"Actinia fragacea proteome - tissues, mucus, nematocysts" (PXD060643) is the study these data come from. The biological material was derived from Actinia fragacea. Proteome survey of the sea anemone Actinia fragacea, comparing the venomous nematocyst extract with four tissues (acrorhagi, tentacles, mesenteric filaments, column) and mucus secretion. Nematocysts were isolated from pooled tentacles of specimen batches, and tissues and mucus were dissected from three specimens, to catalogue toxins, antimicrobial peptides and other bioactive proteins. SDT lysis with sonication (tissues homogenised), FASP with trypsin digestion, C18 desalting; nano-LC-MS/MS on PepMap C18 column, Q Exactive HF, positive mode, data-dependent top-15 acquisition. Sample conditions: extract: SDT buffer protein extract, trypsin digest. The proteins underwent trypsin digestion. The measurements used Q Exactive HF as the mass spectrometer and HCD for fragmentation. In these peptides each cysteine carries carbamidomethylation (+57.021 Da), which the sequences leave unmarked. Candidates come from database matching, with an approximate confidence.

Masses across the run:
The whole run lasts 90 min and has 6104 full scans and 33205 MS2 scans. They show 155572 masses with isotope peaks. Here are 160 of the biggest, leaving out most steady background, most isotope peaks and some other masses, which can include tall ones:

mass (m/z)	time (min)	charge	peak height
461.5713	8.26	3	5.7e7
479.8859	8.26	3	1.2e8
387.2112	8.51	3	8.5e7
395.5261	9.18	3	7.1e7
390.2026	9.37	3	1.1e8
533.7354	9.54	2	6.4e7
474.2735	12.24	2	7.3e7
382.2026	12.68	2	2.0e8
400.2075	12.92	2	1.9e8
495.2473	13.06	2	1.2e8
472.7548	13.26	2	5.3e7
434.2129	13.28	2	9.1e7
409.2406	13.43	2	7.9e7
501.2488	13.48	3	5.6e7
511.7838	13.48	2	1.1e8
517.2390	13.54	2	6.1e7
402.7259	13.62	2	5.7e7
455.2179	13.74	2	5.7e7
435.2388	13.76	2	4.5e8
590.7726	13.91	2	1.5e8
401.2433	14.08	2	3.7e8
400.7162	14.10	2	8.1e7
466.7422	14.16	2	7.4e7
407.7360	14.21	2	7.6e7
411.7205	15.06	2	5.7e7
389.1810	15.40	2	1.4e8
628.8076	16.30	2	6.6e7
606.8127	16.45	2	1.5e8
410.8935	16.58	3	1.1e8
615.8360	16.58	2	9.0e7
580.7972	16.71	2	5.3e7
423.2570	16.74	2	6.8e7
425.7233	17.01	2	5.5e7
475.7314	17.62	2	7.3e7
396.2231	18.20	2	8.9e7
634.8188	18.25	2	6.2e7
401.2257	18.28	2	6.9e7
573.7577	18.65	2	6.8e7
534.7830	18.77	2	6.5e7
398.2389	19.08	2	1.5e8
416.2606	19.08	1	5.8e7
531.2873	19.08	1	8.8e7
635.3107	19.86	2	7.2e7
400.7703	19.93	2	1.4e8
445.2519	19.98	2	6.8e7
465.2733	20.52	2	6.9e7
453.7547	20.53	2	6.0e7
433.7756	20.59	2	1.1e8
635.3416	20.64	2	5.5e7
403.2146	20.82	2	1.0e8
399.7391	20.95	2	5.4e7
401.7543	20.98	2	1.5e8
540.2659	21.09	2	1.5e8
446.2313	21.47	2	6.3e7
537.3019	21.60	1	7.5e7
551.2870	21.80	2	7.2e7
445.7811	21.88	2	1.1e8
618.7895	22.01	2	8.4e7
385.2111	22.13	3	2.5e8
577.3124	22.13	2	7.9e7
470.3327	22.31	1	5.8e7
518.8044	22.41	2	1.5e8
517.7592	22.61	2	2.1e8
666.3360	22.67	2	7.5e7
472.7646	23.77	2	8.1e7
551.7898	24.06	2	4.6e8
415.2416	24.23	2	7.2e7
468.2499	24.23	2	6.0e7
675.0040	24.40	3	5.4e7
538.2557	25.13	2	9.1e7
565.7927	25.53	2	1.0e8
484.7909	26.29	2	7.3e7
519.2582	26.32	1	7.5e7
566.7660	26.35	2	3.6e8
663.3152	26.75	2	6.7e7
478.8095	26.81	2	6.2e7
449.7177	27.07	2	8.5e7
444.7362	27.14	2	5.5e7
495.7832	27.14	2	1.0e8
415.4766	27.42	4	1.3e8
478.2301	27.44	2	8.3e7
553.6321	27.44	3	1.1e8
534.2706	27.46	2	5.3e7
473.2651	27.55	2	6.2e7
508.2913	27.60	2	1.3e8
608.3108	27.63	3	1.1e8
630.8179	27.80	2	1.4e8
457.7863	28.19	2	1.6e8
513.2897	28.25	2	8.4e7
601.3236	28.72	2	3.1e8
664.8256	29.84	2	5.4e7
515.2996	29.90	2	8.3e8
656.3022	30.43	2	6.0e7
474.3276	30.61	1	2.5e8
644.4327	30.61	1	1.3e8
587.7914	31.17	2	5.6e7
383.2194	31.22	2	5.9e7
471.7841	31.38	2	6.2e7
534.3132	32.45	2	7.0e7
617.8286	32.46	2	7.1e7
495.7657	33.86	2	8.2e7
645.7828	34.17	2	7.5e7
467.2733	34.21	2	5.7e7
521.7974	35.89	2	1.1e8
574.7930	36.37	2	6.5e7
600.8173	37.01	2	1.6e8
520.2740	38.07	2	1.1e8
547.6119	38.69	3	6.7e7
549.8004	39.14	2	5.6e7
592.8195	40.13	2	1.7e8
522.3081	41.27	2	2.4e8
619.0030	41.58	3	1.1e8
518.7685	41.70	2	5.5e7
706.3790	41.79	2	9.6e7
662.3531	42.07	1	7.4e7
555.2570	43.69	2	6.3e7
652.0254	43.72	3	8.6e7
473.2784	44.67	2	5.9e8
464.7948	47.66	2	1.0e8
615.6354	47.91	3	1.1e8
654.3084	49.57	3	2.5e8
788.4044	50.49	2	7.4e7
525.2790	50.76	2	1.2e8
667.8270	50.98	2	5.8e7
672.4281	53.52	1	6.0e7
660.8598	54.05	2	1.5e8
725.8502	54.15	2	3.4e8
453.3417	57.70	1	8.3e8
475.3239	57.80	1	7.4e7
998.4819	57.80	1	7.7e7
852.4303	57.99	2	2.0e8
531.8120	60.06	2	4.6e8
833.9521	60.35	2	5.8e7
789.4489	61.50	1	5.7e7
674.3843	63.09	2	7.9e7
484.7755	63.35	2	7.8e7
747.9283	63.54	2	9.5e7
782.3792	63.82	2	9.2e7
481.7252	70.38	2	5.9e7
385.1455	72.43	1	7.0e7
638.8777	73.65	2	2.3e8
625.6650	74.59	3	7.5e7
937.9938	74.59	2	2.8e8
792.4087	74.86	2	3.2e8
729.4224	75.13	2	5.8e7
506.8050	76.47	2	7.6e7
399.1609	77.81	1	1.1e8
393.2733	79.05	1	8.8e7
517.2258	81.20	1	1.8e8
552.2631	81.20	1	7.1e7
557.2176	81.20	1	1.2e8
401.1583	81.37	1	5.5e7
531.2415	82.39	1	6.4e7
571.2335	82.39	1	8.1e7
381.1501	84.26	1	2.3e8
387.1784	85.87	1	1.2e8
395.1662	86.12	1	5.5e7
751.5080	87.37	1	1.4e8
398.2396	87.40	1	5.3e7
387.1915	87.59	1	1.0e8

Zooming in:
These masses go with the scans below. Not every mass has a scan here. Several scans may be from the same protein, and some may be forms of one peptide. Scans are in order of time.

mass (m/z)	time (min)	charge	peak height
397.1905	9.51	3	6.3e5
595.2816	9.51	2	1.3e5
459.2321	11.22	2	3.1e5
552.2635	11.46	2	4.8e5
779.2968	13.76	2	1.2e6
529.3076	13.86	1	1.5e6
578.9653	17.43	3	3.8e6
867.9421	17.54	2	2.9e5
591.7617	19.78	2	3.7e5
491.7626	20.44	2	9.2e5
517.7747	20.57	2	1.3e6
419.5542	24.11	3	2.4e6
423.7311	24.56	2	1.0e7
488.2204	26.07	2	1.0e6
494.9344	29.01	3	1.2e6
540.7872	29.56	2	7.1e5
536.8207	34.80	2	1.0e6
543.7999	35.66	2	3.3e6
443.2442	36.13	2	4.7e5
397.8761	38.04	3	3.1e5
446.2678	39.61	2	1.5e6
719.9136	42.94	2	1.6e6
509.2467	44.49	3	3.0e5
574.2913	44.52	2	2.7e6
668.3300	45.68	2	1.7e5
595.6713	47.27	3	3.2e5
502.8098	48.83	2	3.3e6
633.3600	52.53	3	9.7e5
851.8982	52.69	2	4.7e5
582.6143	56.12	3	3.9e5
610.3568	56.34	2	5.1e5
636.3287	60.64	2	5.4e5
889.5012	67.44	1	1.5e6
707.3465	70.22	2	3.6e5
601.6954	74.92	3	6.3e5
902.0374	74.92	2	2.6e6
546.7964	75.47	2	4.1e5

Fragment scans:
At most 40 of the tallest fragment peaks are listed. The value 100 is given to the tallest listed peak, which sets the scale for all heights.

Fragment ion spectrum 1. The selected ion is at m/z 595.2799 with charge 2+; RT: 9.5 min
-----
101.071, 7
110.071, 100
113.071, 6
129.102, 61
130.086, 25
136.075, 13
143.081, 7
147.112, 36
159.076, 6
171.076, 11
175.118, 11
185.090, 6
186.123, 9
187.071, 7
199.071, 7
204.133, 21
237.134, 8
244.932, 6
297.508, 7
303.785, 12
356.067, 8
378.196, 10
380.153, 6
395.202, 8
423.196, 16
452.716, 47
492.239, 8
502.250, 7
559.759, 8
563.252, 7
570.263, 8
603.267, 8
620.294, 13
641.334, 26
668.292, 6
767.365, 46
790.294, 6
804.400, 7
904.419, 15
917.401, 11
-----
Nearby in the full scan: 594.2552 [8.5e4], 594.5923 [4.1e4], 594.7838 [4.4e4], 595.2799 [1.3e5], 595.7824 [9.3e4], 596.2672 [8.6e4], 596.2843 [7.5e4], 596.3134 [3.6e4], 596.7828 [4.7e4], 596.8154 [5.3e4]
Explained peaks: 147.112 is y1 +K, 204.133 is y2 +G, 378.196 is y4 +SS, 492.239 is y5 +N, 620.294 is y6 +Q, 767.365 is y7 +F, 904.419 is y8 +H, 452.716 is y8²⁺, 502.250 is y9²⁺ +V, 559.759 is y10²⁺ +D, 187.071 is b2 +AD, 423.196 is b4 +VH, 570.263 is b5 +F, 129.102 is y1-H2O, 130.086 is y1-NH3, 186.123 is y2-H2O, 603.267 is y6-NH3, 159.076 is a2, 395.202 is a4, 237.134 is int(VH), 101.071 is immonium Q, 110.071 is immonium H
Suggested sequence: ADVHFQNSSGK
Certainty: high, 99%
Runners-up: -

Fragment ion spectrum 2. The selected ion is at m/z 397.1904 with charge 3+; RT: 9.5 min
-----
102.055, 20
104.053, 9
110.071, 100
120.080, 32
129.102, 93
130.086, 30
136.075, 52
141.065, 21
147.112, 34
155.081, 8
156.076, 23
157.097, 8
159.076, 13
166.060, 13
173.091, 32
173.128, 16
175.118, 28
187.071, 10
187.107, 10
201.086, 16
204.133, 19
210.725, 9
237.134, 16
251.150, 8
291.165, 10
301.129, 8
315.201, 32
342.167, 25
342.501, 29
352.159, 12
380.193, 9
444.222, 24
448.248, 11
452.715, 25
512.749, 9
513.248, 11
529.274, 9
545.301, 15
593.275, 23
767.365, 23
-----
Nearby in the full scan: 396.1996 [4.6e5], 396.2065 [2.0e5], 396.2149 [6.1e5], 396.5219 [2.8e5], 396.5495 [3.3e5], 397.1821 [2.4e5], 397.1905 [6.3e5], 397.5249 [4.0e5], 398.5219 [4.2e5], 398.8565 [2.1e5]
Same neutral mass as scan 1, in a different charge state and at about the same time. Shared peaks include that scan's b2, y1, y2, y7 and y8²⁺.
Explained peaks: 147.112 is y1 +K, 204.133 is y2 +G, 291.165 is y3 +S, 767.365 is y7, 452.715 is y8²⁺ +H, 187.071 is b2 +AD, 129.102 is y1-H2O, 130.086 is y1-NH3, 187.107 is y2-NH3, 159.076 is a2, 352.159 is int(DVH), 110.071 is immonium H, 120.080 is immonium F
Suggested sequence: ADVHFQNSSGK
Certainty: high, 99%
Runners-up: -

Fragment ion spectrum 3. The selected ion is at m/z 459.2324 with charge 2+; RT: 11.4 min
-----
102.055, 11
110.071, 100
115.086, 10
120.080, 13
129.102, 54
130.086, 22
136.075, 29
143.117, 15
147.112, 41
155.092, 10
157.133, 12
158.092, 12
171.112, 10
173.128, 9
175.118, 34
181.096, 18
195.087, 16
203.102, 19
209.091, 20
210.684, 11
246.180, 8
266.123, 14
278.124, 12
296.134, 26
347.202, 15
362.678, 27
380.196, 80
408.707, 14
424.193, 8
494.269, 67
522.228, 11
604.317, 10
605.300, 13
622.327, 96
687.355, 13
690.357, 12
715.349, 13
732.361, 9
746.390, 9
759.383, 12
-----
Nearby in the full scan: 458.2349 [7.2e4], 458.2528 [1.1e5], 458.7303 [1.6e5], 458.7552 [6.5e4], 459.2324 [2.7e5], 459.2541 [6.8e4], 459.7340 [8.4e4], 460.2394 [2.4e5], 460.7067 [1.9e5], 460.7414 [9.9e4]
Explained peaks: 175.118 is y1 +R, 347.202 is y3 +AT, 494.269 is y4 +F, 622.327 is y5 +Q, 759.383 is y6 +H, 380.196 is y6²⁺, 408.707 is y7²⁺ +G, 296.134 is b3 +TGH, 424.193 is b4 +Q, 158.092 is y1-NH3, 604.317 is y5-H2O, 605.300 is y5-NH3, 278.124 is b3-H2O, 195.087 is int(GH), 266.123 is int(HQ), 110.071 is immonium H, 120.080 is immonium F
Suggested sequence: TGHQFATR
Certainty: high, 99%
Runners-up: -

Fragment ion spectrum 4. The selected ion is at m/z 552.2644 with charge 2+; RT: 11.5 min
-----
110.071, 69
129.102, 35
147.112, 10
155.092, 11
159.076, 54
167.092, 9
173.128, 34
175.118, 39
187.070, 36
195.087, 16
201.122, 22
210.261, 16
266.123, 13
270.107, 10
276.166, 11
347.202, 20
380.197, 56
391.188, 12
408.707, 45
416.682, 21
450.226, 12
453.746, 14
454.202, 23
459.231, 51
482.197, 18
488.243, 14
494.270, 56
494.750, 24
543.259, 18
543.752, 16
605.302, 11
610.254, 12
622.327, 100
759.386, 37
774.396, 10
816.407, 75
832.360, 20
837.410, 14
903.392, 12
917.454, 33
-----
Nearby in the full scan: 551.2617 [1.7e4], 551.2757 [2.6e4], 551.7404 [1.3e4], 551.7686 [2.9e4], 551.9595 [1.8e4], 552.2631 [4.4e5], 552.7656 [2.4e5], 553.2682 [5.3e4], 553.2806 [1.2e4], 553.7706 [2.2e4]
Against scan 3, this peptide measures about 186.06 Da heavier. The peaks in common include that scan's y1, y3, y4, y5, y6, y6²⁺ and y7²⁺. Moved by the same mass: scan 3's b3 to 482.197 (b5 here), b4 to 610.254 (b6 here).
Explained peaks: 175.118 is y1 +R, 276.166 is y2 +T, 347.202 is y3 +A, 494.270 is y4 +F, 622.327 is y5 +Q, 759.386 is y6 +H, 380.197 is y6²⁺, 816.407 is y7 +G, 408.707 is y7²⁺, 917.454 is y8 +T, 459.231 is y8²⁺, 494.750 is y9²⁺ +A, 187.070 is b2 +DA, 482.197 is b5 +TGH, 610.254 is b6 +Q, 605.302 is y5-NH3, 450.226 is y8-H2O²⁺, 270.107 is b3-H2O, 159.076 is a2, 454.202 is a5, 543.259 is precursor-H2O²⁺, 543.752 is precursor-NH3²⁺, 167.092 is int(GH-CO), 195.087 is int(GH), 266.123 is int(HQ), 110.071 is immonium H
Suggested sequence: DATGHQFATR
Certainty: high, 99%
Runners-up: -

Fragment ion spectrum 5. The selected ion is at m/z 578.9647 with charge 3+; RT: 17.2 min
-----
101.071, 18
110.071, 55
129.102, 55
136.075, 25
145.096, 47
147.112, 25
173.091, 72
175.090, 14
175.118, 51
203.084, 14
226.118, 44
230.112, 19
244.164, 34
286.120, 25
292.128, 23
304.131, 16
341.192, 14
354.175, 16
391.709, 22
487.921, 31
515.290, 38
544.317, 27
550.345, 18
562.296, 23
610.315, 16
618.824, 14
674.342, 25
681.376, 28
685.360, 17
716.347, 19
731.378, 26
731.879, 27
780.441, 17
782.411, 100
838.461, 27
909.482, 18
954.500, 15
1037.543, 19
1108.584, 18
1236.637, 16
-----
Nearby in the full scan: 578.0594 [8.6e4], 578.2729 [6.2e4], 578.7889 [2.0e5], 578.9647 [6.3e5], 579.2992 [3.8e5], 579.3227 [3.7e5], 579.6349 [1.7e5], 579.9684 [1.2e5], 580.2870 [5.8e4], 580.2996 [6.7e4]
Explained peaks: 175.118 is y1 +R, 544.317 is y4 +QQL, 681.376 is y5 +H, 341.192 is y5²⁺, 780.441 is y6 +V, 909.482 is y7 +E, 1037.543 is y8 +Q, 1108.584 is y9 +A, 1236.637 is y10 +Q, 618.824 is y10²⁺, 731.378 is y12²⁺ +PQ, 487.921 is y12³⁺, 173.091 is b2 +TA, 610.315 is y10-NH3²⁺, 674.342 is y11-NH3²⁺, 145.096 is a2, 226.118 is int(PQ), 354.175 is int(PQQ), 101.071 is immonium Q, 110.071 is immonium H, 731.879 is y12²⁺+i
Suggested sequence: TATPQQAQEVHQQLR
Certainty: high, 99%
Runners-up: -

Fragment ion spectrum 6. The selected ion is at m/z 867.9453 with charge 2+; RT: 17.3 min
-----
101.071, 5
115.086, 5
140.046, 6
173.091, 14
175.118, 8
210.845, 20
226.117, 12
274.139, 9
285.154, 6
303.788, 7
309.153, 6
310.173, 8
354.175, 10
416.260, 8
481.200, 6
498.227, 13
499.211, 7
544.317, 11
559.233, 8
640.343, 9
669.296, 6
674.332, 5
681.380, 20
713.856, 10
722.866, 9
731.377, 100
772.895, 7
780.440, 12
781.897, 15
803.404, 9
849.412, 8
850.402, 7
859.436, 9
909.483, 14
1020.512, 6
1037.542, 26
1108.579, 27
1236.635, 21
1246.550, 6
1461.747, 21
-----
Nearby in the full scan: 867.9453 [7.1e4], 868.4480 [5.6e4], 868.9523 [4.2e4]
The same neutral mass as scan 5, at another charge and at about the same time. Shared peaks include scan 5's y4, y5, y6, y7, y8, y9, y10 and y12²⁺.
Explained peaks: 175.118 is y1 +R, 416.260 is y3 +QL, 544.317 is y4 +Q, 681.380 is y5 +H, 780.440 is y6 +V, 909.483 is y7 +E, 1037.542 is y8 +Q, 1108.579 is y9 +A, 1236.635 is y10 +Q, 1461.747 is y12 +PQ, 731.377 is y12²⁺, 781.897 is y13²⁺ +T, 173.091 is b2 +TA, 274.139 is b3 +T, 1020.512 is y8-NH3, 674.332 is y11-NH3²⁺, 722.866 is y12-NH3²⁺, 772.895 is y13-H2O²⁺, 859.436 is precursor-NH3²⁺, 226.117 is int(PQ), 354.175 is int(PQQ), 101.071 is immonium Q
Suggested sequence: TATPQQAQEVHQQLR
Certainty: high, 99%
Runners-up: -

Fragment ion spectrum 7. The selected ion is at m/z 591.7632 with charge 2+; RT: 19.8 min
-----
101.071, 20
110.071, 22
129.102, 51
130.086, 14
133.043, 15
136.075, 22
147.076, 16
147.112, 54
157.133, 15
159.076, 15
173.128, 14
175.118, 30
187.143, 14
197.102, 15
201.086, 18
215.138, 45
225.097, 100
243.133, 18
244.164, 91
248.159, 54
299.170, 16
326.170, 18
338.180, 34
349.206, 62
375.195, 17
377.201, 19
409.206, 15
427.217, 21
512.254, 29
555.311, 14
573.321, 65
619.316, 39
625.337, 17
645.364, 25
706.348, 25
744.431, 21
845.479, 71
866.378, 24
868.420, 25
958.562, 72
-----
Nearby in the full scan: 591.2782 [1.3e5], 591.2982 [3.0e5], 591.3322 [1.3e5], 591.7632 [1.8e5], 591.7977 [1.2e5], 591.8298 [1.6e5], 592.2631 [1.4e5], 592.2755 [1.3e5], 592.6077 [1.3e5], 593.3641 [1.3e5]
Explained peaks: 175.118 is y1 +R, 619.316 is y5, 706.348 is y6 +S, 866.378 is y7 +C, 159.076 is b2 +GT, 133.043 is immonium C(cam)
Suggested sequence: GTGTCSPAEFR
Certainty: fairly high, 90%
Runners-up: -
Likely co-fragmented peptide: SHLTVSQIAAR (2+), giving 225.097 is b2, 338.180 is b3, 645.364 is y6, 744.431 is y7, 845.479 is y8, 958.562 is y9

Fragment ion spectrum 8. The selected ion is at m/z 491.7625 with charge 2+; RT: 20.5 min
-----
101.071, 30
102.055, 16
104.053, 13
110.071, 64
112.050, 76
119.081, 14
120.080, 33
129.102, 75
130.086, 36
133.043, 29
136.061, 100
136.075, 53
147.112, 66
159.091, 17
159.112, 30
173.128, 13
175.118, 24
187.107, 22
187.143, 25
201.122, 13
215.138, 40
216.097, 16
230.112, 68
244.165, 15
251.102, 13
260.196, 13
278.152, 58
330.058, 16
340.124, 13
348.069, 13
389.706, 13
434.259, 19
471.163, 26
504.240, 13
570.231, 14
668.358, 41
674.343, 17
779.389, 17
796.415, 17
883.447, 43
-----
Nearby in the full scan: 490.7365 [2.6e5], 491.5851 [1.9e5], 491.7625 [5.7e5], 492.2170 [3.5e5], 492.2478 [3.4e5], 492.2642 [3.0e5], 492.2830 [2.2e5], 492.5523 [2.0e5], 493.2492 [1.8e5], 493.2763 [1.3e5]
Explained peaks: 147.112 is y1 +K, 260.196 is y2 +I, 434.259 is y4 +SS, 668.358 is y6 +SF, 796.415 is y7 +Q, 883.447 is y8 +S, 187.107 is b2 +VS, 129.102 is y1-H2O, 130.086 is y1-NH3, 779.389 is y7-NH3, 389.706 is y7-H2O²⁺, 159.112 is a2, 101.071 is immonium Q, 120.080 is immonium F
Suggested sequence: VSQSFSSIK
Certainty: fairly high, 95%
Runners-up: -

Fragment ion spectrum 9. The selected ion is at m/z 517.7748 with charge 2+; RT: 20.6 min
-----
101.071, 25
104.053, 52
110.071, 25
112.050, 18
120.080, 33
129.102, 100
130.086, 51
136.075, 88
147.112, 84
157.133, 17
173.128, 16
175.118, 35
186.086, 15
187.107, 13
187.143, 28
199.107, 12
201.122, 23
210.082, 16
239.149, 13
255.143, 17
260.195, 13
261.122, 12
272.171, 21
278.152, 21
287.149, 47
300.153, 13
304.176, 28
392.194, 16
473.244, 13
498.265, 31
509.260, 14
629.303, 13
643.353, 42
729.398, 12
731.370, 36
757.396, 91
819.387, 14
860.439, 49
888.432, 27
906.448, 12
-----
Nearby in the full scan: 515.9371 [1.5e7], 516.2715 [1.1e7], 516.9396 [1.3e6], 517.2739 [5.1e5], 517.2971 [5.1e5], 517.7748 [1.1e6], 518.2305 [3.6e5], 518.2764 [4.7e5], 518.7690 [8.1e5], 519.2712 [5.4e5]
Explained peaks: 147.112 is y1 +K, 278.152 is y2 +M, 392.194 is y3 +N, 261.122 is y4²⁺ +E, 731.370 is y6 +PL, 304.176 is b2 +FR, 643.353 is b5 +PLE, 757.396 is b6 +N, 888.432 is b7 +M, 129.102 is y1-H2O, 130.086 is y1-NH3, 287.149 is b2-NH3, 729.398 is a6, 860.439 is a7, 509.260 is precursor-NH3²⁺, 104.053 is immonium M, 120.080 is immonium F
Suggested sequence: FRPLENMK
Certainty: high, 99%
Runners-up: -

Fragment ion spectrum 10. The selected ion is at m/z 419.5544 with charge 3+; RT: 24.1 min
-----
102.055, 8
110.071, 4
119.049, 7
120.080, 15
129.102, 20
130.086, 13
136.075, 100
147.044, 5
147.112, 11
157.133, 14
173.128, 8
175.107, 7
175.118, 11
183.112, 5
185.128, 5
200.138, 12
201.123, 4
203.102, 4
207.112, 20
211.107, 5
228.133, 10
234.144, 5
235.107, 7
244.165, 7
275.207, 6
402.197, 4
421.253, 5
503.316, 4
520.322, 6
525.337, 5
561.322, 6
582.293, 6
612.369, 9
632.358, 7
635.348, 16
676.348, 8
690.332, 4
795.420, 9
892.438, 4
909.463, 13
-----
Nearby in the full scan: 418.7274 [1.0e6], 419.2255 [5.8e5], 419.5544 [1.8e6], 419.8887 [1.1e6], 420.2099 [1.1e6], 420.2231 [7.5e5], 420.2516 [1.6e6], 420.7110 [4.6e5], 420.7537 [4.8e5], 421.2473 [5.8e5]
Explained peaks: 147.112 is y1 +K, 275.207 is y2 +K, 503.316 is y4 +EV, 632.358 is y5 +E, 795.420 is y6 +Y, 909.463 is y7 +N, 235.107 is b2 +YA, 129.102 is y1-H2O, 130.086 is y1-NH3, 892.438 is y7-NH3, 207.112 is a2, 157.133 is int(AL-CO), 185.128 is int(AL), 200.138 is int(LN-CO), 228.133 is int(LN), 102.055 is immonium E, 136.075 is immonium Y
Suggested sequence: YALNYEEVKK
Certainty: high, 99%
Runners-up: -

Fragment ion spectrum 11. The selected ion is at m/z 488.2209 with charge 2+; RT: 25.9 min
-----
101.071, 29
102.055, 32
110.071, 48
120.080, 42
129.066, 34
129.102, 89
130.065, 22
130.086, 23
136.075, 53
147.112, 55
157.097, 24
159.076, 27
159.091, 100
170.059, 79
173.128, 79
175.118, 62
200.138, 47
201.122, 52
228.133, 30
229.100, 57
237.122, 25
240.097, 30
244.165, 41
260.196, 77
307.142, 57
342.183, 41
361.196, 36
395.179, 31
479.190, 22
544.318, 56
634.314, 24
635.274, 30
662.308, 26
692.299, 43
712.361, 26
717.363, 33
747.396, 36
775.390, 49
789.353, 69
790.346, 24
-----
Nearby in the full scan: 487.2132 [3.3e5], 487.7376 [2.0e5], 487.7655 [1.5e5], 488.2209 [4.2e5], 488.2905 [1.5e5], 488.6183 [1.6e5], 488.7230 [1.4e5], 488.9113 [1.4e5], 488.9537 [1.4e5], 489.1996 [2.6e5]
Explained peaks: 147.112 is y1 +K, 307.142 is y2 +C, 479.190 is y4 +GD, 240.097 is y4²⁺, 635.274 is y6 +GV, 692.299 is y7 +G, 789.353 is y8 +P, 395.179 is y8²⁺, 129.102 is y1-H2O, 130.086 is y1-NH3, 159.091 is immonium W
Suggested sequence: WPGGVGDCK
Certainty: high, 99%
Runners-up: -

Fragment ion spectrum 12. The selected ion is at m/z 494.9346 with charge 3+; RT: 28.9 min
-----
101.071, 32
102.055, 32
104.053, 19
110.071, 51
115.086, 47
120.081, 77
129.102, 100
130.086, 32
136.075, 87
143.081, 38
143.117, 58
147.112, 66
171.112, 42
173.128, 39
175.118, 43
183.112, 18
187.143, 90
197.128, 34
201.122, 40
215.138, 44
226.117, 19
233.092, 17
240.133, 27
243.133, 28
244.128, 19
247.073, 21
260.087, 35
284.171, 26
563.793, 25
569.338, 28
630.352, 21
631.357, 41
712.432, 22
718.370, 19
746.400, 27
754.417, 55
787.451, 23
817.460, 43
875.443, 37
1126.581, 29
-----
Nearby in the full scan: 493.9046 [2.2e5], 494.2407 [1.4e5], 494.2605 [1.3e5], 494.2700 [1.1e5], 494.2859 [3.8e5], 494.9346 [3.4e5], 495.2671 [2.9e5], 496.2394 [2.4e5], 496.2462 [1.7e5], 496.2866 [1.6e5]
Explained peaks: 147.112 is y1 +K, 284.171 is y2 +H, 569.338 is y5 +TAL, 754.417 is y7 +GQ, 1126.581 is y11, 563.793 is y11²⁺, 143.081 is b2 +AA, 244.128 is b3 +T, 129.102 is y1-H2O, 130.086 is y1-NH3, 226.117 is b3-H2O, 115.086 is a2, 260.087 is int(SGD), 101.071 is immonium Q, 110.071 is immonium H
Suggested sequence: AATISGDLGQTALHK
Certainty: high, 99%
Runners-up: -

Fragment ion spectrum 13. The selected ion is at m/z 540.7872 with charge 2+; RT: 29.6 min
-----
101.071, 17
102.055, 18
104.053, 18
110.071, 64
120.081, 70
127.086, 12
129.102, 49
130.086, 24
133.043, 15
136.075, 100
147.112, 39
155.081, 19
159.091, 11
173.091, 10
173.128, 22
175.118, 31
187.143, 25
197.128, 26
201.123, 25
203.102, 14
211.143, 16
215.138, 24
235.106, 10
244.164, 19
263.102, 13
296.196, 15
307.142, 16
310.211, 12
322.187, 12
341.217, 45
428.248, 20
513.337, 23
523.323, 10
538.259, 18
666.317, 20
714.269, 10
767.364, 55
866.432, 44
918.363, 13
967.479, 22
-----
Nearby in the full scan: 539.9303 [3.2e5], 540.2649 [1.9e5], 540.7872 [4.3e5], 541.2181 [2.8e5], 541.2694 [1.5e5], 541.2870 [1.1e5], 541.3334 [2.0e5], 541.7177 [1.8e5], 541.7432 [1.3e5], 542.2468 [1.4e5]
Explained peaks: 175.118 is y1 +R, 322.187 is y2 +F, 538.259 is y4 +SE, 666.317 is y5 +Q, 767.364 is y6 +T, 866.432 is y7 +V, 967.479 is y8 +T, 215.138 is b2 +LT, 197.128 is b2-H2O, 296.196 is b3-H2O, 187.143 is a2, 101.071 is immonium Q, 102.055 is immonium E, 120.081 is immonium F
Suggested sequence: LTVTQSEFR
Certainty: high, 99%
Runners-up: -

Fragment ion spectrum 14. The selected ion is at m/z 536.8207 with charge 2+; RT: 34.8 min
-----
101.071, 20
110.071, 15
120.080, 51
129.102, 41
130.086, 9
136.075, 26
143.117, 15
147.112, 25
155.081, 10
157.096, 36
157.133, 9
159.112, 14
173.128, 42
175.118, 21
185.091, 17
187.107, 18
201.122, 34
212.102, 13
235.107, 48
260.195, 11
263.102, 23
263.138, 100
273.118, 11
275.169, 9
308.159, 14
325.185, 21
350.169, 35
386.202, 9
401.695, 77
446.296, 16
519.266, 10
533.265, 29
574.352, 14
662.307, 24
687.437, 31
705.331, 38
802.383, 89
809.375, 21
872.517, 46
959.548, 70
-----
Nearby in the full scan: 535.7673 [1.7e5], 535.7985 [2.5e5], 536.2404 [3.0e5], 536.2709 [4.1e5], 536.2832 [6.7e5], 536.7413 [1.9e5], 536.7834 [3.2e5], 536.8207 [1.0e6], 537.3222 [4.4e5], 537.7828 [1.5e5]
Explained peaks: 147.112 is y1 +K, 260.195 is y2 +L, 446.296 is y4 +SV, 574.352 is y5 +Q, 687.437 is y6 +L, 872.517 is y8 +GQ, 959.548 is y9 +S, 201.122 is b2 +IS, 386.202 is b4 +GQ, 129.102 is y1-H2O, 130.086 is y1-NH3, 173.128 is a2, 273.118 is int(SGQ), 101.071 is immonium Q
Suggested sequence: ISGQLQSVLK
Certainty: high, 99%
Runners-up: -

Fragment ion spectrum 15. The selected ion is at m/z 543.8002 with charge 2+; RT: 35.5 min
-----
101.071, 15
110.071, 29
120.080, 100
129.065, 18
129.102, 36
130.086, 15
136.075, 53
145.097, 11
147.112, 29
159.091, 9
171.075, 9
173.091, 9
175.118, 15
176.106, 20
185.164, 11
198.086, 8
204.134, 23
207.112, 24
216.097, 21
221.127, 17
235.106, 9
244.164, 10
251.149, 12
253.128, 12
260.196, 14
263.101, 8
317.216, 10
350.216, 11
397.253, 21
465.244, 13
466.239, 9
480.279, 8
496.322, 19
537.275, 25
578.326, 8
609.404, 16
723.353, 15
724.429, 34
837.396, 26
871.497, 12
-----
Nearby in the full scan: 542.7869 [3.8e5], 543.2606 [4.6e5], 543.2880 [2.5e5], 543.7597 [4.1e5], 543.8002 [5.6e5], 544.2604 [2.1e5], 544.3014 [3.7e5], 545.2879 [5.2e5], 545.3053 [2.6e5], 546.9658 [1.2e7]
Explained peaks: 147.112 is y1 +K, 260.196 is y2 +I, 397.253 is y3 +H, 496.322 is y4 +V, 609.404 is y5 +I, 724.429 is y6 +D, 871.497 is y7 +F, 129.065 is b2 +AG, 216.097 is b3 +S, 129.102 is y1-H2O, 130.086 is y1-NH3, 198.086 is b3-H2O, 101.071 is a2, 207.112 is int(SF-CO), 235.106 is int(SF), 251.149 is int(HI), 263.101 is int(FD), 350.216 is int(IVH), 465.244 is int(DIVH), 110.071 is immonium H, 120.080 is immonium F
Suggested sequence: AGSFDIVHIK
Certainty: high, 99%
Runners-up: -

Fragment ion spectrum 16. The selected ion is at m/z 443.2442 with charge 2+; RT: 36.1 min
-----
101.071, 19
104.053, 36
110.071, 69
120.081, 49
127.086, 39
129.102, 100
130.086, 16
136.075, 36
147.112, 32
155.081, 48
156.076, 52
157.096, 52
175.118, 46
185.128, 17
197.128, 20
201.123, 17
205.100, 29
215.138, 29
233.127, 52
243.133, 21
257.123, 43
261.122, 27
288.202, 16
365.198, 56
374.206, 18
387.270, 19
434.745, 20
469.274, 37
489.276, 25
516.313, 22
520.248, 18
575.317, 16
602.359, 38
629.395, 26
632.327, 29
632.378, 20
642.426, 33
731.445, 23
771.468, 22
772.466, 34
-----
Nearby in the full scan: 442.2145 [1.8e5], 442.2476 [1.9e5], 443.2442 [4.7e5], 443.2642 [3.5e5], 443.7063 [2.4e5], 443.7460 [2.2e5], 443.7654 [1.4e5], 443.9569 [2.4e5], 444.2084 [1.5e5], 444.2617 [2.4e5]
Explained peaks: 156.076 is y1 +H, 257.123 is y2 +T, 469.274 is y4 +LV, 365.198 is y6²⁺ +PY, 157.096 is b2 +GV, 129.102 is a2, 374.206 is int(PYL), 110.071 is immonium H, 136.075 is immonium Y
Suggested sequence: GVPYLVTH
Certainty: fairly high, 95%
Runners-up: -

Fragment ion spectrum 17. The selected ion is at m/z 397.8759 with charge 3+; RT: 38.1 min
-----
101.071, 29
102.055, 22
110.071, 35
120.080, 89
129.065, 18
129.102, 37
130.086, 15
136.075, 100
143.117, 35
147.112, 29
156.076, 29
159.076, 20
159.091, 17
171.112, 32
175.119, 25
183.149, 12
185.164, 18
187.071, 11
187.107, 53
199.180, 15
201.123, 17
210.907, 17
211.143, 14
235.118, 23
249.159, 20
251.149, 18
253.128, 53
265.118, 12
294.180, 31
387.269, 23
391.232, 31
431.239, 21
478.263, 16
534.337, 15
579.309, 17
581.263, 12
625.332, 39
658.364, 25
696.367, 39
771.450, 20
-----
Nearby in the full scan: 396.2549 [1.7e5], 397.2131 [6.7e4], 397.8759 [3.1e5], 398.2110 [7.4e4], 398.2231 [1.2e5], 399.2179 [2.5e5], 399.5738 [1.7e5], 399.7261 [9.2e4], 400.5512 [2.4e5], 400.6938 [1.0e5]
Explained peaks: 147.112 is y1 +K, 294.180 is y2 +F, 431.239 is y3 +H, 658.364 is y5 +NL, 771.450 is y6 +L, 129.065 is b2 +AG, 129.102 is y1-H2O, 130.086 is y1-NH3, 101.071 is a2, 102.055 is immonium E, 110.071 is immonium H, 120.080 is immonium F, 136.075 is immonium Y
Suggested sequence: AGEYLNLHFK
Certainty: high, 99%
Runners-up: -

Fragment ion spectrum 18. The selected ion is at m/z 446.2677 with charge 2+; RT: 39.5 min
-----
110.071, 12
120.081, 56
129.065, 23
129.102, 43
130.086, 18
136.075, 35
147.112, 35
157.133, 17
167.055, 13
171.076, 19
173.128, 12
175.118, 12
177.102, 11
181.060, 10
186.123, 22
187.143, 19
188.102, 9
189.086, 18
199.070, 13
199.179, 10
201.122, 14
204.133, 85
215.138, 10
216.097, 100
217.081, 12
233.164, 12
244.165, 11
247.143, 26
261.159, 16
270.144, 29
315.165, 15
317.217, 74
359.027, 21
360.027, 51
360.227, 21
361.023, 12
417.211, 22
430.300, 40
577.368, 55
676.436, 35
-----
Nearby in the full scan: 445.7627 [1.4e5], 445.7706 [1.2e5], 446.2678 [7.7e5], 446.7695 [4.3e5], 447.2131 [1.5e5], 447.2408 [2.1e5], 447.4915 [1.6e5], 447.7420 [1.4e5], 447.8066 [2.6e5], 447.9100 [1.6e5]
Explained peaks: 147.112 is y1 +K, 204.133 is y2 +G, 317.217 is y3 +I, 430.300 is y4 +I, 577.368 is y5 +F, 676.436 is y6 +V, 216.097 is b2 +TN, 315.165 is b3 +V, 129.102 is y1-H2O, 130.086 is y1-NH3, 186.123 is y2-H2O, 199.070 is b2-NH3, 188.102 is a2, 233.164 is int(FI-CO), 247.143 is int(VF), 261.159 is int(FI), 360.227 is int(VFI), 120.081 is immonium F
Suggested sequence: TNVFIIGK
Certainty: high, 99%
Runners-up: -

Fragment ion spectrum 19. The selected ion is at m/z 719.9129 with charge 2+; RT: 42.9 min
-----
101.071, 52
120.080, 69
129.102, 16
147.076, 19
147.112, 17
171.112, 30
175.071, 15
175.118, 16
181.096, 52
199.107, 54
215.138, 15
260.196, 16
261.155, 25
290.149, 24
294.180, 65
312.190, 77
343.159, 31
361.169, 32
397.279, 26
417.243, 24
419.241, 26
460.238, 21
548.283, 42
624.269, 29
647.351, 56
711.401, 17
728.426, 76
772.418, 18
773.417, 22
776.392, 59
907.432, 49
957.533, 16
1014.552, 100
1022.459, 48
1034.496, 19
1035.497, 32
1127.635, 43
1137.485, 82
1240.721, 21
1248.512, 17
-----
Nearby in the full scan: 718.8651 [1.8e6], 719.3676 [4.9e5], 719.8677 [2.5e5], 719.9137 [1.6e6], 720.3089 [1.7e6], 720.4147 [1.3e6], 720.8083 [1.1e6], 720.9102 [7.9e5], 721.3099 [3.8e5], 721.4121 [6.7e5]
Explained peaks: 147.112 is y1 +K, 261.155 is y2 +N, 417.243 is y4 +GV, 728.426 is y7 +PTL, 957.533 is y9 +TQ, 1014.552 is y10 +G, 1127.635 is y11 +I, 1240.721 is y12 +L, 199.107 is b2 +PT, 312.190 is b3 +L, 711.401 is b7, 129.102 is y1-H2O, 181.096 is b2-H2O, 294.180 is b3-H2O, 171.112 is a2, 215.138 is int(TL), 101.071 is immonium Q
Suggested sequence: PTLIGTQPTLGVNK
Certainty: high, 99%
Runners-up: -

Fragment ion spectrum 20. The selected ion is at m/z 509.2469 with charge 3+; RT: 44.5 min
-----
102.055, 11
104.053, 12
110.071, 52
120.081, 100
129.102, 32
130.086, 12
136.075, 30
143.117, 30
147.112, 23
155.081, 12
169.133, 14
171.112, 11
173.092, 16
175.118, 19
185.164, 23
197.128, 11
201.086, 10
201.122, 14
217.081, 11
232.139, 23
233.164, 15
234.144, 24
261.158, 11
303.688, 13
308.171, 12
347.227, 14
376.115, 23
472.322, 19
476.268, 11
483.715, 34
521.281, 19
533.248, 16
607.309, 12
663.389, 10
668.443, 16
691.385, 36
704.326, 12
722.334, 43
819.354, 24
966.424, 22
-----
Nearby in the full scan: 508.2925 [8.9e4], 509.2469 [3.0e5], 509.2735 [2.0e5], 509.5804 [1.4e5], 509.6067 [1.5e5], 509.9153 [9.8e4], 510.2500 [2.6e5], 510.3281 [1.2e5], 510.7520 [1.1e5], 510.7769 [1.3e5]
Explained peaks: 175.118 is y1 +R, 232.139 is y2 +G, 704.326 is y6, 819.354 is y7 +D, 966.424 is y8 +F, 483.715 is y8²⁺, 533.248 is y9²⁺ +V, 201.086 is b2 +EA, 102.055 is a1, 173.092 is a2, 120.081 is immonium F
Suggested sequence: EAFLVFDDNKDGR
Certainty: high, 99%
Runners-up: -

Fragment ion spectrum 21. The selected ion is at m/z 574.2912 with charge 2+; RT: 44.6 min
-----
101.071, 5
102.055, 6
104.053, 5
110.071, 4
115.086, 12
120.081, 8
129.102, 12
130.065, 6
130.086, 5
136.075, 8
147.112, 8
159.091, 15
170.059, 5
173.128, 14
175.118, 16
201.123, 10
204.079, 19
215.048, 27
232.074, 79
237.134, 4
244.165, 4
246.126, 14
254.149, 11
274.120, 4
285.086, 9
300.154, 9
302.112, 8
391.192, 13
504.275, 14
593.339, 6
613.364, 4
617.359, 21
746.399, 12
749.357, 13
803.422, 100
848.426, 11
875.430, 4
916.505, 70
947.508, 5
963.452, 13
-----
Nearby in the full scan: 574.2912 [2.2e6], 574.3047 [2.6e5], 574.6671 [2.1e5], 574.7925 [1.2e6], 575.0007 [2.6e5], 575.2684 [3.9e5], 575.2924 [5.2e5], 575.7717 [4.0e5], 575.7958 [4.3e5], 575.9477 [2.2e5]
Explained peaks: 175.118 is y1 +R, 391.192 is y3 +SE, 504.275 is y4 +L, 617.359 is y5 +L, 746.399 is y6 +E, 803.422 is y7 +G, 916.505 is y8 +I, 232.074 is b2 +AC, 204.079 is a2, 173.128 is int(LS-CO), 201.123 is int(LS), 246.126 is int(CI-CO), 274.120 is int(CI), 300.154 is int(IGE), 102.055 is immonium E
Suggested sequence: ACIGELLSER
Certainty: high, 99%
Runners-up: -

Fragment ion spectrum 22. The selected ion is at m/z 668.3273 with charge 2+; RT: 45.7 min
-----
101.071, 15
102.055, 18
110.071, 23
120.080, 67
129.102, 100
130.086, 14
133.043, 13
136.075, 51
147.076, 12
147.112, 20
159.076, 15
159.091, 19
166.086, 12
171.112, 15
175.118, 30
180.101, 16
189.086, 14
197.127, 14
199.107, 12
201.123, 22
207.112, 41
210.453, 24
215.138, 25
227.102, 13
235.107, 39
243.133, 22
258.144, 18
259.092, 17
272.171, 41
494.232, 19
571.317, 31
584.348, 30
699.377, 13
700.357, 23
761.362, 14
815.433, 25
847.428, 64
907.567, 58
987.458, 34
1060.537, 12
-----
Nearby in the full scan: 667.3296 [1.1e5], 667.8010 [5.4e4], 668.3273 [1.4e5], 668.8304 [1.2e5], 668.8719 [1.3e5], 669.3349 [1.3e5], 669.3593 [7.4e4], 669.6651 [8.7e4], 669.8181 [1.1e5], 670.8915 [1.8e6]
Explained peaks: 175.118 is y1 +R, 272.171 is y2 +P, 571.317 is y5 +GLE, 700.357 is y6 +E, 847.428 is y7 +F, 1060.537 is y9 +NV, 189.086 is b2 +ST, 102.055 is immonium E, 120.080 is immonium F
Suggested sequence: STSNVFEGLEPR
Certainty: high, 99%
Runners-up: -

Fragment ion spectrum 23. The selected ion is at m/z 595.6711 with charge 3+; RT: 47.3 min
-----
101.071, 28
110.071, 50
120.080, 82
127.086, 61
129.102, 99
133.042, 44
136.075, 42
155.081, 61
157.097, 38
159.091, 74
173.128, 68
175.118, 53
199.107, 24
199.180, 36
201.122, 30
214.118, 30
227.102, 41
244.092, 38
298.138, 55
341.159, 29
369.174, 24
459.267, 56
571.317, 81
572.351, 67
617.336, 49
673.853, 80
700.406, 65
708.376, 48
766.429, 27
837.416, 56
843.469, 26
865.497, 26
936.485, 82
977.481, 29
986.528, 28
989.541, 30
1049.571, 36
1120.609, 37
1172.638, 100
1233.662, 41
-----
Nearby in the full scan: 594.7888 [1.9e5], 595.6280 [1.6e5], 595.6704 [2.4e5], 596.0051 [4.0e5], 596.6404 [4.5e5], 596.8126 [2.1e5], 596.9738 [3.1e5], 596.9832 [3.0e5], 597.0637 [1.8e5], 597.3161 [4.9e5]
Explained peaks: 175.118 is y1 +R, 459.267 is y4 +VNA, 572.351 is y5 +I, 700.406 is y6 +Q, 1172.638 is y10, 843.469 is y16²⁺, 157.097 is b2 +VG, 214.118 is b3 +G, 986.528 is b10, 129.102 is a2, 101.071 is immonium Q, 120.080 is immonium F
Suggested sequence: VGGASLKPEFVQIVNAR
Certainty: high, 99%
Runners-up: -

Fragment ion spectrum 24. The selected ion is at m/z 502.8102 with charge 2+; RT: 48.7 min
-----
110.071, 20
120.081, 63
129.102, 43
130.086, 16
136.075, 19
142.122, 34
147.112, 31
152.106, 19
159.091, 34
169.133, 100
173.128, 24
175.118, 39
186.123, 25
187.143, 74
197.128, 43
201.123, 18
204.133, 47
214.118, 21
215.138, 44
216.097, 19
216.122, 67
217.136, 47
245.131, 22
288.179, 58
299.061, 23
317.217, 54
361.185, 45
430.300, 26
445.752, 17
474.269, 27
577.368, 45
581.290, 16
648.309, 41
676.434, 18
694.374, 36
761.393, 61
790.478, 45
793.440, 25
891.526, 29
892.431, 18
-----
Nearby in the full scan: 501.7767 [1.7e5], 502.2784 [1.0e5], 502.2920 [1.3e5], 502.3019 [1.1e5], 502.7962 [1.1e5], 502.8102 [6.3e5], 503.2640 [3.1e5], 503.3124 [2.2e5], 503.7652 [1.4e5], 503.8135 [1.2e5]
Relative to scan 18, the neutral mass is about 113.09 Da heavier. The peaks in common include scan 18's y1, y2, y3, y4, y5 and y6.
Explained peaks: 147.112 is y1 +K, 204.133 is y2 +G, 317.217 is y3 +I, 430.300 is y4 +I, 577.368 is y5 +F, 676.434 is y6 +V, 790.478 is y7 +N, 891.526 is y8 +T, 215.138 is b2 +LT, 129.102 is y1-H2O, 130.086 is y1-NH3, 186.123 is y2-H2O, 197.128 is b2-H2O, 187.143 is a2, 361.185 is int(NVF), 474.269 is int(NVFI), 120.081 is immonium F
Suggested sequence: LTNVFIIGK
Certainty: high, 99%
Runners-up: -

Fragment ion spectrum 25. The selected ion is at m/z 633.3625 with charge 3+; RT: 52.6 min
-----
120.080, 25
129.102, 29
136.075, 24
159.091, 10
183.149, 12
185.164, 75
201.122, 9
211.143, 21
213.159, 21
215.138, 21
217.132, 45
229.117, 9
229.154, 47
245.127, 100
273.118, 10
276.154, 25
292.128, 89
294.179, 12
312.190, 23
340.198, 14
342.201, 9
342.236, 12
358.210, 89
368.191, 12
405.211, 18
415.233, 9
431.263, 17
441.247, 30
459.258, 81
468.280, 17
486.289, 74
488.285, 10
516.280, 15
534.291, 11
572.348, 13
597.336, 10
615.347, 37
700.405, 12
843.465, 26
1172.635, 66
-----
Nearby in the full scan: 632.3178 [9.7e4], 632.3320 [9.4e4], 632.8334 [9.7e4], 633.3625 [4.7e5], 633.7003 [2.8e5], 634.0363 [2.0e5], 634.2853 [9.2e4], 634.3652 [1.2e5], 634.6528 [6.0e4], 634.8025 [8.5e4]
Against scan 23, this peptide measures about 113.07 Da heavier. The peaks in common include that scan's y5, y6, y10 and y16²⁺.
Explained peaks: 572.348 is y5, 700.405 is y6 +Q, 1172.635 is y10, 843.465 is y16²⁺, 213.159 is b2 +LV, 185.164 is a2, 273.118 is int(GGAS), 468.280 is int(LKPE), 488.285 is int(FVQI), 120.080 is immonium F
Suggested sequence: LVGGASLKPEFVQIVNAR
Certainty: low, 60%
Runners-up: -

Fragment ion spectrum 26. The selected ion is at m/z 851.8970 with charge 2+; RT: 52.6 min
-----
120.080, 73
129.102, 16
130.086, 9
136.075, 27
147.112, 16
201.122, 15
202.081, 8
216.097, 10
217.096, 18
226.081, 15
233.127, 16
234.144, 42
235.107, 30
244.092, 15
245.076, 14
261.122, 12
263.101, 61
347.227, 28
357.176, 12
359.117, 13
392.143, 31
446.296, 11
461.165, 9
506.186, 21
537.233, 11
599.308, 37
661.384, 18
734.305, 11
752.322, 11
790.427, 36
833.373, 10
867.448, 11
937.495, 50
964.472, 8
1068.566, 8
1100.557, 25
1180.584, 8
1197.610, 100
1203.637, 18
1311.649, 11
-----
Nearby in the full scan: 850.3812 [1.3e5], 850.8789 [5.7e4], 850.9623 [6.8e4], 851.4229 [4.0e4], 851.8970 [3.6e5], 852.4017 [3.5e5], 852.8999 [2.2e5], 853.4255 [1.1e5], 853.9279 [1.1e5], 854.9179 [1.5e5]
Explained peaks: 147.112 is y1 +K, 234.144 is y2 +S, 347.227 is y3 +I, 446.296 is y4 +V, 661.384 is y6 +NT, 790.427 is y7 +E, 937.495 is y8 +F, 1100.557 is y9 +Y, 1197.610 is y10 +P, 599.308 is y10²⁺, 1311.649 is y11 +N, 263.101 is b2 +FD, 392.143 is b3 +E, 506.186 is b4 +N, 129.102 is y1-H2O, 130.086 is y1-NH3, 1180.584 is y10-NH3, 235.107 is a2, 201.122 is int(TV), 216.097 is int(NT), 226.081 is int(EN-H2O), 233.127 is int(PY-CO), 244.092 is int(EN), 245.076 is int(DE), 261.122 is int(PY), 359.117 is int(DEN), 537.233 is int(PYFE), 752.322 is int(PYFENT), 120.080 is immonium F, 136.075 is immonium Y
Suggested sequence: FDENPYFENTVISK
Certainty: high, 99%
Runners-up: -

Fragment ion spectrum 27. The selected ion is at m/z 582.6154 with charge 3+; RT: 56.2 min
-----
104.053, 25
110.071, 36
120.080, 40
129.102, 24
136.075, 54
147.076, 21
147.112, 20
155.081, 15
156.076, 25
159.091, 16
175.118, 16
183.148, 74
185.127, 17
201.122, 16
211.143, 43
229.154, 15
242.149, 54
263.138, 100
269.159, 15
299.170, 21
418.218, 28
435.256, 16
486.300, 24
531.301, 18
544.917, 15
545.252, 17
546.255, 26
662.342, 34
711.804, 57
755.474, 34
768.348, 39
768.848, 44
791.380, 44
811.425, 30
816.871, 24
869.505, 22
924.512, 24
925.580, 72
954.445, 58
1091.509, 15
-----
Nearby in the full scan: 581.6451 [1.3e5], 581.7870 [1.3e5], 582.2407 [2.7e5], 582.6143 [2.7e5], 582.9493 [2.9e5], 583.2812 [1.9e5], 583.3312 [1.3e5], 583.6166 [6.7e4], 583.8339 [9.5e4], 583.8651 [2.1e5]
Explained peaks: 175.118 is y1 +R, 418.218 is y3 +WG, 531.301 is y4 +L, 662.342 is y5 +M, 791.380 is y6 +E, 954.445 is y7 +Y, 1091.509 is y8 +H, 546.255 is y8²⁺, 711.804 is y11²⁺ +SDE, 768.348 is y12²⁺ +L, 816.871 is y13²⁺ +P, 544.917 is y13³⁺, 211.143 is b2 +LP, 183.148 is a2, 201.122 is int(LS), 104.053 is immonium M, 110.071 is immonium H, 136.075 is immonium Y, 159.091 is immonium W, 545.252 is y13³⁺+i, 768.848 is y12²⁺+i
Suggested sequence: LPLSDEHYEMLWGR
Certainty: high, 99%
Runners-up: -

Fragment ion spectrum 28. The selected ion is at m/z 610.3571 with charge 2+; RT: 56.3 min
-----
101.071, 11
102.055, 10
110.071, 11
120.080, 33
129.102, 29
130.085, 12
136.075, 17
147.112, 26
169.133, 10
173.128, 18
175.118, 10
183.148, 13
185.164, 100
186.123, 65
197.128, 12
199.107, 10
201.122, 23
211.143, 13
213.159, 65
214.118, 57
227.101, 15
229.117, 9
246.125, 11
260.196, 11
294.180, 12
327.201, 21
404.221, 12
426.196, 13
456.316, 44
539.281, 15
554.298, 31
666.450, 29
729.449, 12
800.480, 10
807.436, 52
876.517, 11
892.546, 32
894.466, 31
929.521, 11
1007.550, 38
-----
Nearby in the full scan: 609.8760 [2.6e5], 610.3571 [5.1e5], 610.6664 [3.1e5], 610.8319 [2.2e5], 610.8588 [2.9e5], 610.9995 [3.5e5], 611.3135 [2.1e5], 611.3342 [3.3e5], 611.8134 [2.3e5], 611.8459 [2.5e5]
Explained peaks: 147.112 is y1 +K, 294.180 is y2 +F, 554.298 is y4 +PY, 807.436 is y7 +PVG, 404.221 is y7²⁺, 894.466 is y8 +S, 1007.550 is y9 +L, 213.159 is b2 +VI, 129.102 is y1-H2O, 130.085 is y1-NH3, 185.164 is a2, 169.133 is int(PV-CO), 173.128 is int(LS-CO), 197.128 is int(PV), 201.122 is int(LS), 120.080 is immonium F, 136.075 is immonium Y
Suggested sequence: VILSPVGPYFK
Certainty: high, 99%
Runners-up: -

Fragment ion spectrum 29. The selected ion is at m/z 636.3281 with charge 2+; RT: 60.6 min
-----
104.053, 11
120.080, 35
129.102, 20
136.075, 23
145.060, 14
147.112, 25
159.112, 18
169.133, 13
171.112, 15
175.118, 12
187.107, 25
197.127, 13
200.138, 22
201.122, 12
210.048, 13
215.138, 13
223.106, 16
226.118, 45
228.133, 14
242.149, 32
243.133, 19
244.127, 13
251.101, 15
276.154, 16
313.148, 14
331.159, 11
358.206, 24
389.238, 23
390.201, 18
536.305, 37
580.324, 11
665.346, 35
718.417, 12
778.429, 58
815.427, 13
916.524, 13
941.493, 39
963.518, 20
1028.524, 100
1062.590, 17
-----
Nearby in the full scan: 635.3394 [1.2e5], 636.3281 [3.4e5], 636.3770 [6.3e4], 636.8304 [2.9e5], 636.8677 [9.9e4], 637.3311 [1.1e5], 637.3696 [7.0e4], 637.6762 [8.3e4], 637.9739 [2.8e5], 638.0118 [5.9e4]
Explained peaks: 147.112 is y1 +K, 276.154 is y2 +E, 389.238 is y3 +L, 536.305 is y4 +F, 665.346 is y5 +E, 778.429 is y6 +L, 941.493 is y7 +Y, 1028.524 is y8 +S, 145.060 is b2 +GS, 244.127 is b3 +V, 331.159 is b4 +S, 129.102 is y1-H2O, 226.118 is b3-H2O, 313.148 is b4-H2O, 159.112 is int(SV-CO), 187.107 is int(SV), 215.138 is int(LE-CO), 223.106 is int(SY-CO), 243.133 is int(LE), 251.101 is int(SY), 390.201 is int(LEF), 120.080 is immonium F, 136.075 is immonium Y
Suggested sequence: GSVSYLEFLEK
Certainty: high, 99%
Runners-up: -

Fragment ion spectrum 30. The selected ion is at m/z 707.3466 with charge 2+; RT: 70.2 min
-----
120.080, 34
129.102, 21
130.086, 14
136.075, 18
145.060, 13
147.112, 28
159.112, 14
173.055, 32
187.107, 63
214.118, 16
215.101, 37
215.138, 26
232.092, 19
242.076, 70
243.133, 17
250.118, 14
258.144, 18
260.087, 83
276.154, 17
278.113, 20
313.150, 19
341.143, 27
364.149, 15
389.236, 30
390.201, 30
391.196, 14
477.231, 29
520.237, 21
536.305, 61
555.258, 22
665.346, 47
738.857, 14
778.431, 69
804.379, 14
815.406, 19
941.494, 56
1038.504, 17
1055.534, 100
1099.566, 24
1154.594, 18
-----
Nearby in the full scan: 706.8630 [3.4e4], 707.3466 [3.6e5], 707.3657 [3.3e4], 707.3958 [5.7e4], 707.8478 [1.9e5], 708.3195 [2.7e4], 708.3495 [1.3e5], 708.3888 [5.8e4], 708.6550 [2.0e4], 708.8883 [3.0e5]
Explained peaks: 147.112 is y1 +K, 276.154 is y2 +E, 389.236 is y3 +L, 536.305 is y4 +F, 665.346 is y5 +E, 778.431 is y6 +L, 941.494 is y7 +Y, 1055.534 is y8 +N, 1154.594 is y9 +V, 173.055 is b2 +DG, 260.087 is b3 +S, 129.102 is y1-H2O, 130.086 is y1-NH3, 258.144 is y2-H2O, 1038.504 is y8-NH3, 242.076 is b3-H2O, 341.143 is b4-H2O, 145.060 is a2, 232.092 is a3, 159.112 is int(SV-CO), 187.107 is int(SV), 214.118 is int(VN), 215.138 is int(LE-CO), 243.133 is int(LE), 250.118 is int(NY-CO), 278.113 is int(NY), 390.201 is int(LEF), 391.196 is int(NYL), 520.237 is int(NYLE), 120.080 is immonium F, 136.075 is immonium Y
Suggested sequence: DGSVNYLEFLEK
Certainty: high, 99%
Runners-up: -

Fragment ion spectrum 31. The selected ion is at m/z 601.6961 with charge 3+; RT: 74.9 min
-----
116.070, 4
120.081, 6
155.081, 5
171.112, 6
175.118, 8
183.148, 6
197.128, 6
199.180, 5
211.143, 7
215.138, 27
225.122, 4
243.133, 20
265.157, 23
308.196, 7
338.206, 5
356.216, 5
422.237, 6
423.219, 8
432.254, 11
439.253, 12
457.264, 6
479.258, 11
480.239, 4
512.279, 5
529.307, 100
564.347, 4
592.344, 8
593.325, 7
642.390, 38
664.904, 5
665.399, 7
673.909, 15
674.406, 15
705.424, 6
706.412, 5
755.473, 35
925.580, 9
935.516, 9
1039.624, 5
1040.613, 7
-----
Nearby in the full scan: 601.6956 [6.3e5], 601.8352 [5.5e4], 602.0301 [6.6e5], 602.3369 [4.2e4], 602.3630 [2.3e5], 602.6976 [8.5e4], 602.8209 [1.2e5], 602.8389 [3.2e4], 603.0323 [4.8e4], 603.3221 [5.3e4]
Explained peaks: 175.118 is y1 +R, 432.254 is y4 +GVT, 529.307 is y5 +P, 265.157 is y5²⁺, 642.390 is y6 +L, 755.473 is y7 +I, 925.580 is y9 +GL, 1039.624 is y10 +N, 673.909 is y13²⁺ +PPL, 243.133 is b2 +EL, 356.216 is b3 +I, 457.264 is b4 +T, 935.516 is b9, 512.279 is y5-NH3, 664.904 is y13-H2O²⁺, 665.399 is y13-NH3²⁺, 225.122 is b2-H2O, 338.206 is b3-H2O, 439.253 is b4-H2O, 215.138 is a2, 155.081 is int(PG), 171.112 is int(GL), 183.148 is int(PL-CO), 211.143 is int(PL), 308.196 is int(PPL), 422.237 is int(PPLN), 479.258 is int(PPLNG), 592.344 is int(PPLNGL), 674.406 is y13²⁺+i
Suggested sequence: ELITPPLNGLILPGVTR
Certainty: high, 99%
Runners-up: -

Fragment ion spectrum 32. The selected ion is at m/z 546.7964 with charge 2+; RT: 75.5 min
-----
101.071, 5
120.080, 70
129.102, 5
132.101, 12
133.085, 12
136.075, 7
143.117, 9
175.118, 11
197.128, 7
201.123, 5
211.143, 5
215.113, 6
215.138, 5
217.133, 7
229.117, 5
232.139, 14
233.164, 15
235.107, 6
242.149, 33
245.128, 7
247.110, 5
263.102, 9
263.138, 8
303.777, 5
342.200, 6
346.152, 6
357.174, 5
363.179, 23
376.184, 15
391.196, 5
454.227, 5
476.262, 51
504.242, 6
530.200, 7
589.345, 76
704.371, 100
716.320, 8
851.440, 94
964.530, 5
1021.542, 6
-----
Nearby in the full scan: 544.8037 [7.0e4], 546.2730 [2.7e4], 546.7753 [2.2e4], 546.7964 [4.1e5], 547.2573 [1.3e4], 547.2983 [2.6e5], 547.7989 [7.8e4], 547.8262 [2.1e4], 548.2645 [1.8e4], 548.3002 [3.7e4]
Explained peaks: 175.118 is y1 +R, 232.139 is y2 +G, 363.179 is y3 +M, 476.262 is y4 +L, 589.345 is y5 +I, 704.371 is y6 +D, 851.440 is y7 +F, 964.530 is y8 +L, 1021.542 is y9 +G, 242.149 is b3 +AGL, 504.242 is b5 +FD, 215.113 is y2-NH3, 346.152 is y3-NH3, 101.071 is a2, 201.123 is int(DI-CO), 217.133 is int(LM-CO), 229.117 is int(DI), 235.107 is int(FD-CO), 245.128 is int(LM), 263.102 is int(FD), 342.200 is int(DIL), 376.184 is int(LFD), 120.080 is immonium F
Suggested sequence: AGLFDILMGR
Certainty: high, 99%
Runners-up: -

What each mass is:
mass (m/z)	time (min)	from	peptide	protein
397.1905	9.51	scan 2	ADVHFQNSSGK	Fibronectin type 3 and ankyrin repeat domains protein 1-like (A0A6P8HPM8)
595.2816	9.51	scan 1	ADVHFQNSSGK	Fibronectin type 3 and ankyrin repeat domains protein 1-like (A0A6P8HPM8)
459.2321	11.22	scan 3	TGHQFATR	40S ribosomal protein S4 (A0A6P8HDA6)
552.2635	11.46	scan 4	DATGHQFATR	40S ribosomal protein S4 (A0A6P8HDA6)
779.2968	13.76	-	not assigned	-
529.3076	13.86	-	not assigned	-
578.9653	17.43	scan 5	TATPQQAQEVHQQLR	Triosephosphate isomerase (A0A6P8IS64)
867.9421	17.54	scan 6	TATPQQAQEVHQQLR	Triosephosphate isomerase (A0A6P8IS64)
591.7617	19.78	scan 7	GTGTCSPAEFR	EF-hand calcium-binding domain-containing protein 6-like (A0A6P8IGU2)
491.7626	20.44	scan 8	VSQSFSSIK	EF-hand calcium-binding domain-containing protein 6-like (A0A6P8IGU2)
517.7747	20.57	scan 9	FRPLENMK	Branched-chain-amino-acid aminotransferase (A0A6P8J2J0)
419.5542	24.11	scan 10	YALNYEEVKK	40S ribosomal protein S4 (A0A6P8HDA6)
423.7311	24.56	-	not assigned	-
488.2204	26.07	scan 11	WPGGVGDCK	Branched-chain-amino-acid aminotransferase (A0A6P8J2J0)
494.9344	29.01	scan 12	AATISGDLGQTALHK	Uncharacterized protein LOC116287609 (A0A6P8HCB1)
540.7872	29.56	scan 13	LTVTQSEFR	EF-hand calcium-binding domain-containing protein 6-like (A0A6P8IGU2)
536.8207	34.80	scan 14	ISGQLQSVLK	EF-hand calcium-binding domain-containing protein 6-like (A0A6P8IGU2)
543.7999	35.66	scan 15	AGSFDIVHIK	40S ribosomal protein S4 (A0A6P8HDA6)
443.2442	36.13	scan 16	GVPYLVTH	40S ribosomal protein S4 (A0A6P8HDA6)
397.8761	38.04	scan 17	AGEYLNLHFK	Uncharacterized protein LOC116287609 (A0A6P8HCB1)
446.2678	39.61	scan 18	TNVFIIGK	40S ribosomal protein S4 (A0A6P8HDA6)
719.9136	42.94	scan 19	PTLIGTQPTLGVNK	Branched-chain-amino-acid aminotransferase (A0A6P8J2J0)
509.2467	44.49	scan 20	EAFLVFDDNKDGR	EF-hand calcium-binding domain-containing protein 6-like (A0A6P8IGU2)
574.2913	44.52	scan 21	ACIGELLSER	Triosephosphate isomerase (A0A6P8IS64)
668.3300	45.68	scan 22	STSNVFEGLEPR	Fibronectin type 3 and ankyrin repeat domains protein 1-like (A0A6P8HPM8)
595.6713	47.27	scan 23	VGGASLKPEFVQIVNAR	Triosephosphate isomerase (A0A6P8IS64)
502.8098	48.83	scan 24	LTNVFIIGK	40S ribosomal protein S4 (A0A6P8HDA6)
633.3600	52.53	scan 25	LVGGASLKPEFVQIVNAR (uncertain)	Triosephosphate isomerase (A0A6P8IS64), if the peptide is right
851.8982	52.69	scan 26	FDENPYFENTVISK	Protein SET-like (A0A6P8IW64)
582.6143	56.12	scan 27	LPLSDEHYEMLWGR	EF-hand calcium-binding domain-containing protein 6-like (A0A6P8IGU2)
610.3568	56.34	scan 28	VILSPVGPYFK	Branched-chain-amino-acid aminotransferase (A0A6P8J2J0)
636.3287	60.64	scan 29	GSVSYLEFLEK	EF-hand calcium-binding domain-containing protein 6-like (A0A6P8IGU2)
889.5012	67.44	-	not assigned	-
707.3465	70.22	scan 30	DGSVNYLEFLEK	EF-hand calcium-binding domain-containing protein 6-like (A0A6P8IGU2)
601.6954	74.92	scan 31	ELITPPLNGLILPGVTR	Branched-chain-amino-acid aminotransferase (A0A6P8J2J0)
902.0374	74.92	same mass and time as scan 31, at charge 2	ELITPPLNGLILPGVTR	Branched-chain-amino-acid aminotransferase (A0A6P8J2J0)
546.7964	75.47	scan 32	AGLFDILMGR	EF-hand calcium-binding domain-containing protein 6-like (A0A6P8IGU2)

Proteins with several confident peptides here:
- Scans 1, 2 and 22: 2 peptides of Fibronectin type 3 and ankyrin repeat domains protein 1-like (LOC116294808, A0A6P8HPM8, Actinia tenebrosa). These scans cover residues 63-74 and 165-175 of its 380 residues.
- Scans 3, 4, 10, 15, 16, 18 and 24: 7 peptides of 40S ribosomal protein S4 (LOC116290685, A0A6P8HDA6, Actinia tenebrosa). These scans cover residues 82-91, 163-170 and 230-258 of its 290 residues.
- Scans 5, 6, 21 and 23: 3 peptides of Triosephosphate isomerase (LOC116304410, A0A6P8IS64, Actinia tenebrosa). These scans cover residues 124-133, 174-188 and 230-246 of its 247 residues. Scan 25 may belong here too.
- Scans 7, 8, 13, 14, 20, 27, 29, 30 and 32: 9 peptides of EF-hand calcium-binding domain-containing protein 6-like (LOC116301030, A0A6P8IGU2, Actinia tenebrosa). These scans cover residues 124-132, 159-170, 212-221, 381-390, 451-472, 507-517, 594-607 and 1517-1527 of its 1568 residues.
- Scans 9, 11, 19, 28 and 31: 5 peptides of Branched-chain-amino-acid aminotransferase (LOC116306378, A0A6P8J2J0, Actinia tenebrosa). These scans cover residues 14-21, 67-80, 88-98, 117-125 and 178-194 of its 232 residues.
- Scans 12 and 17: 2 peptides of Uncharacterized protein LOC116287609 (LOC116287609, A0A6P8HCB1, Actinia tenebrosa). These scans cover residues 164-178 and 604-613 of its 687 residues.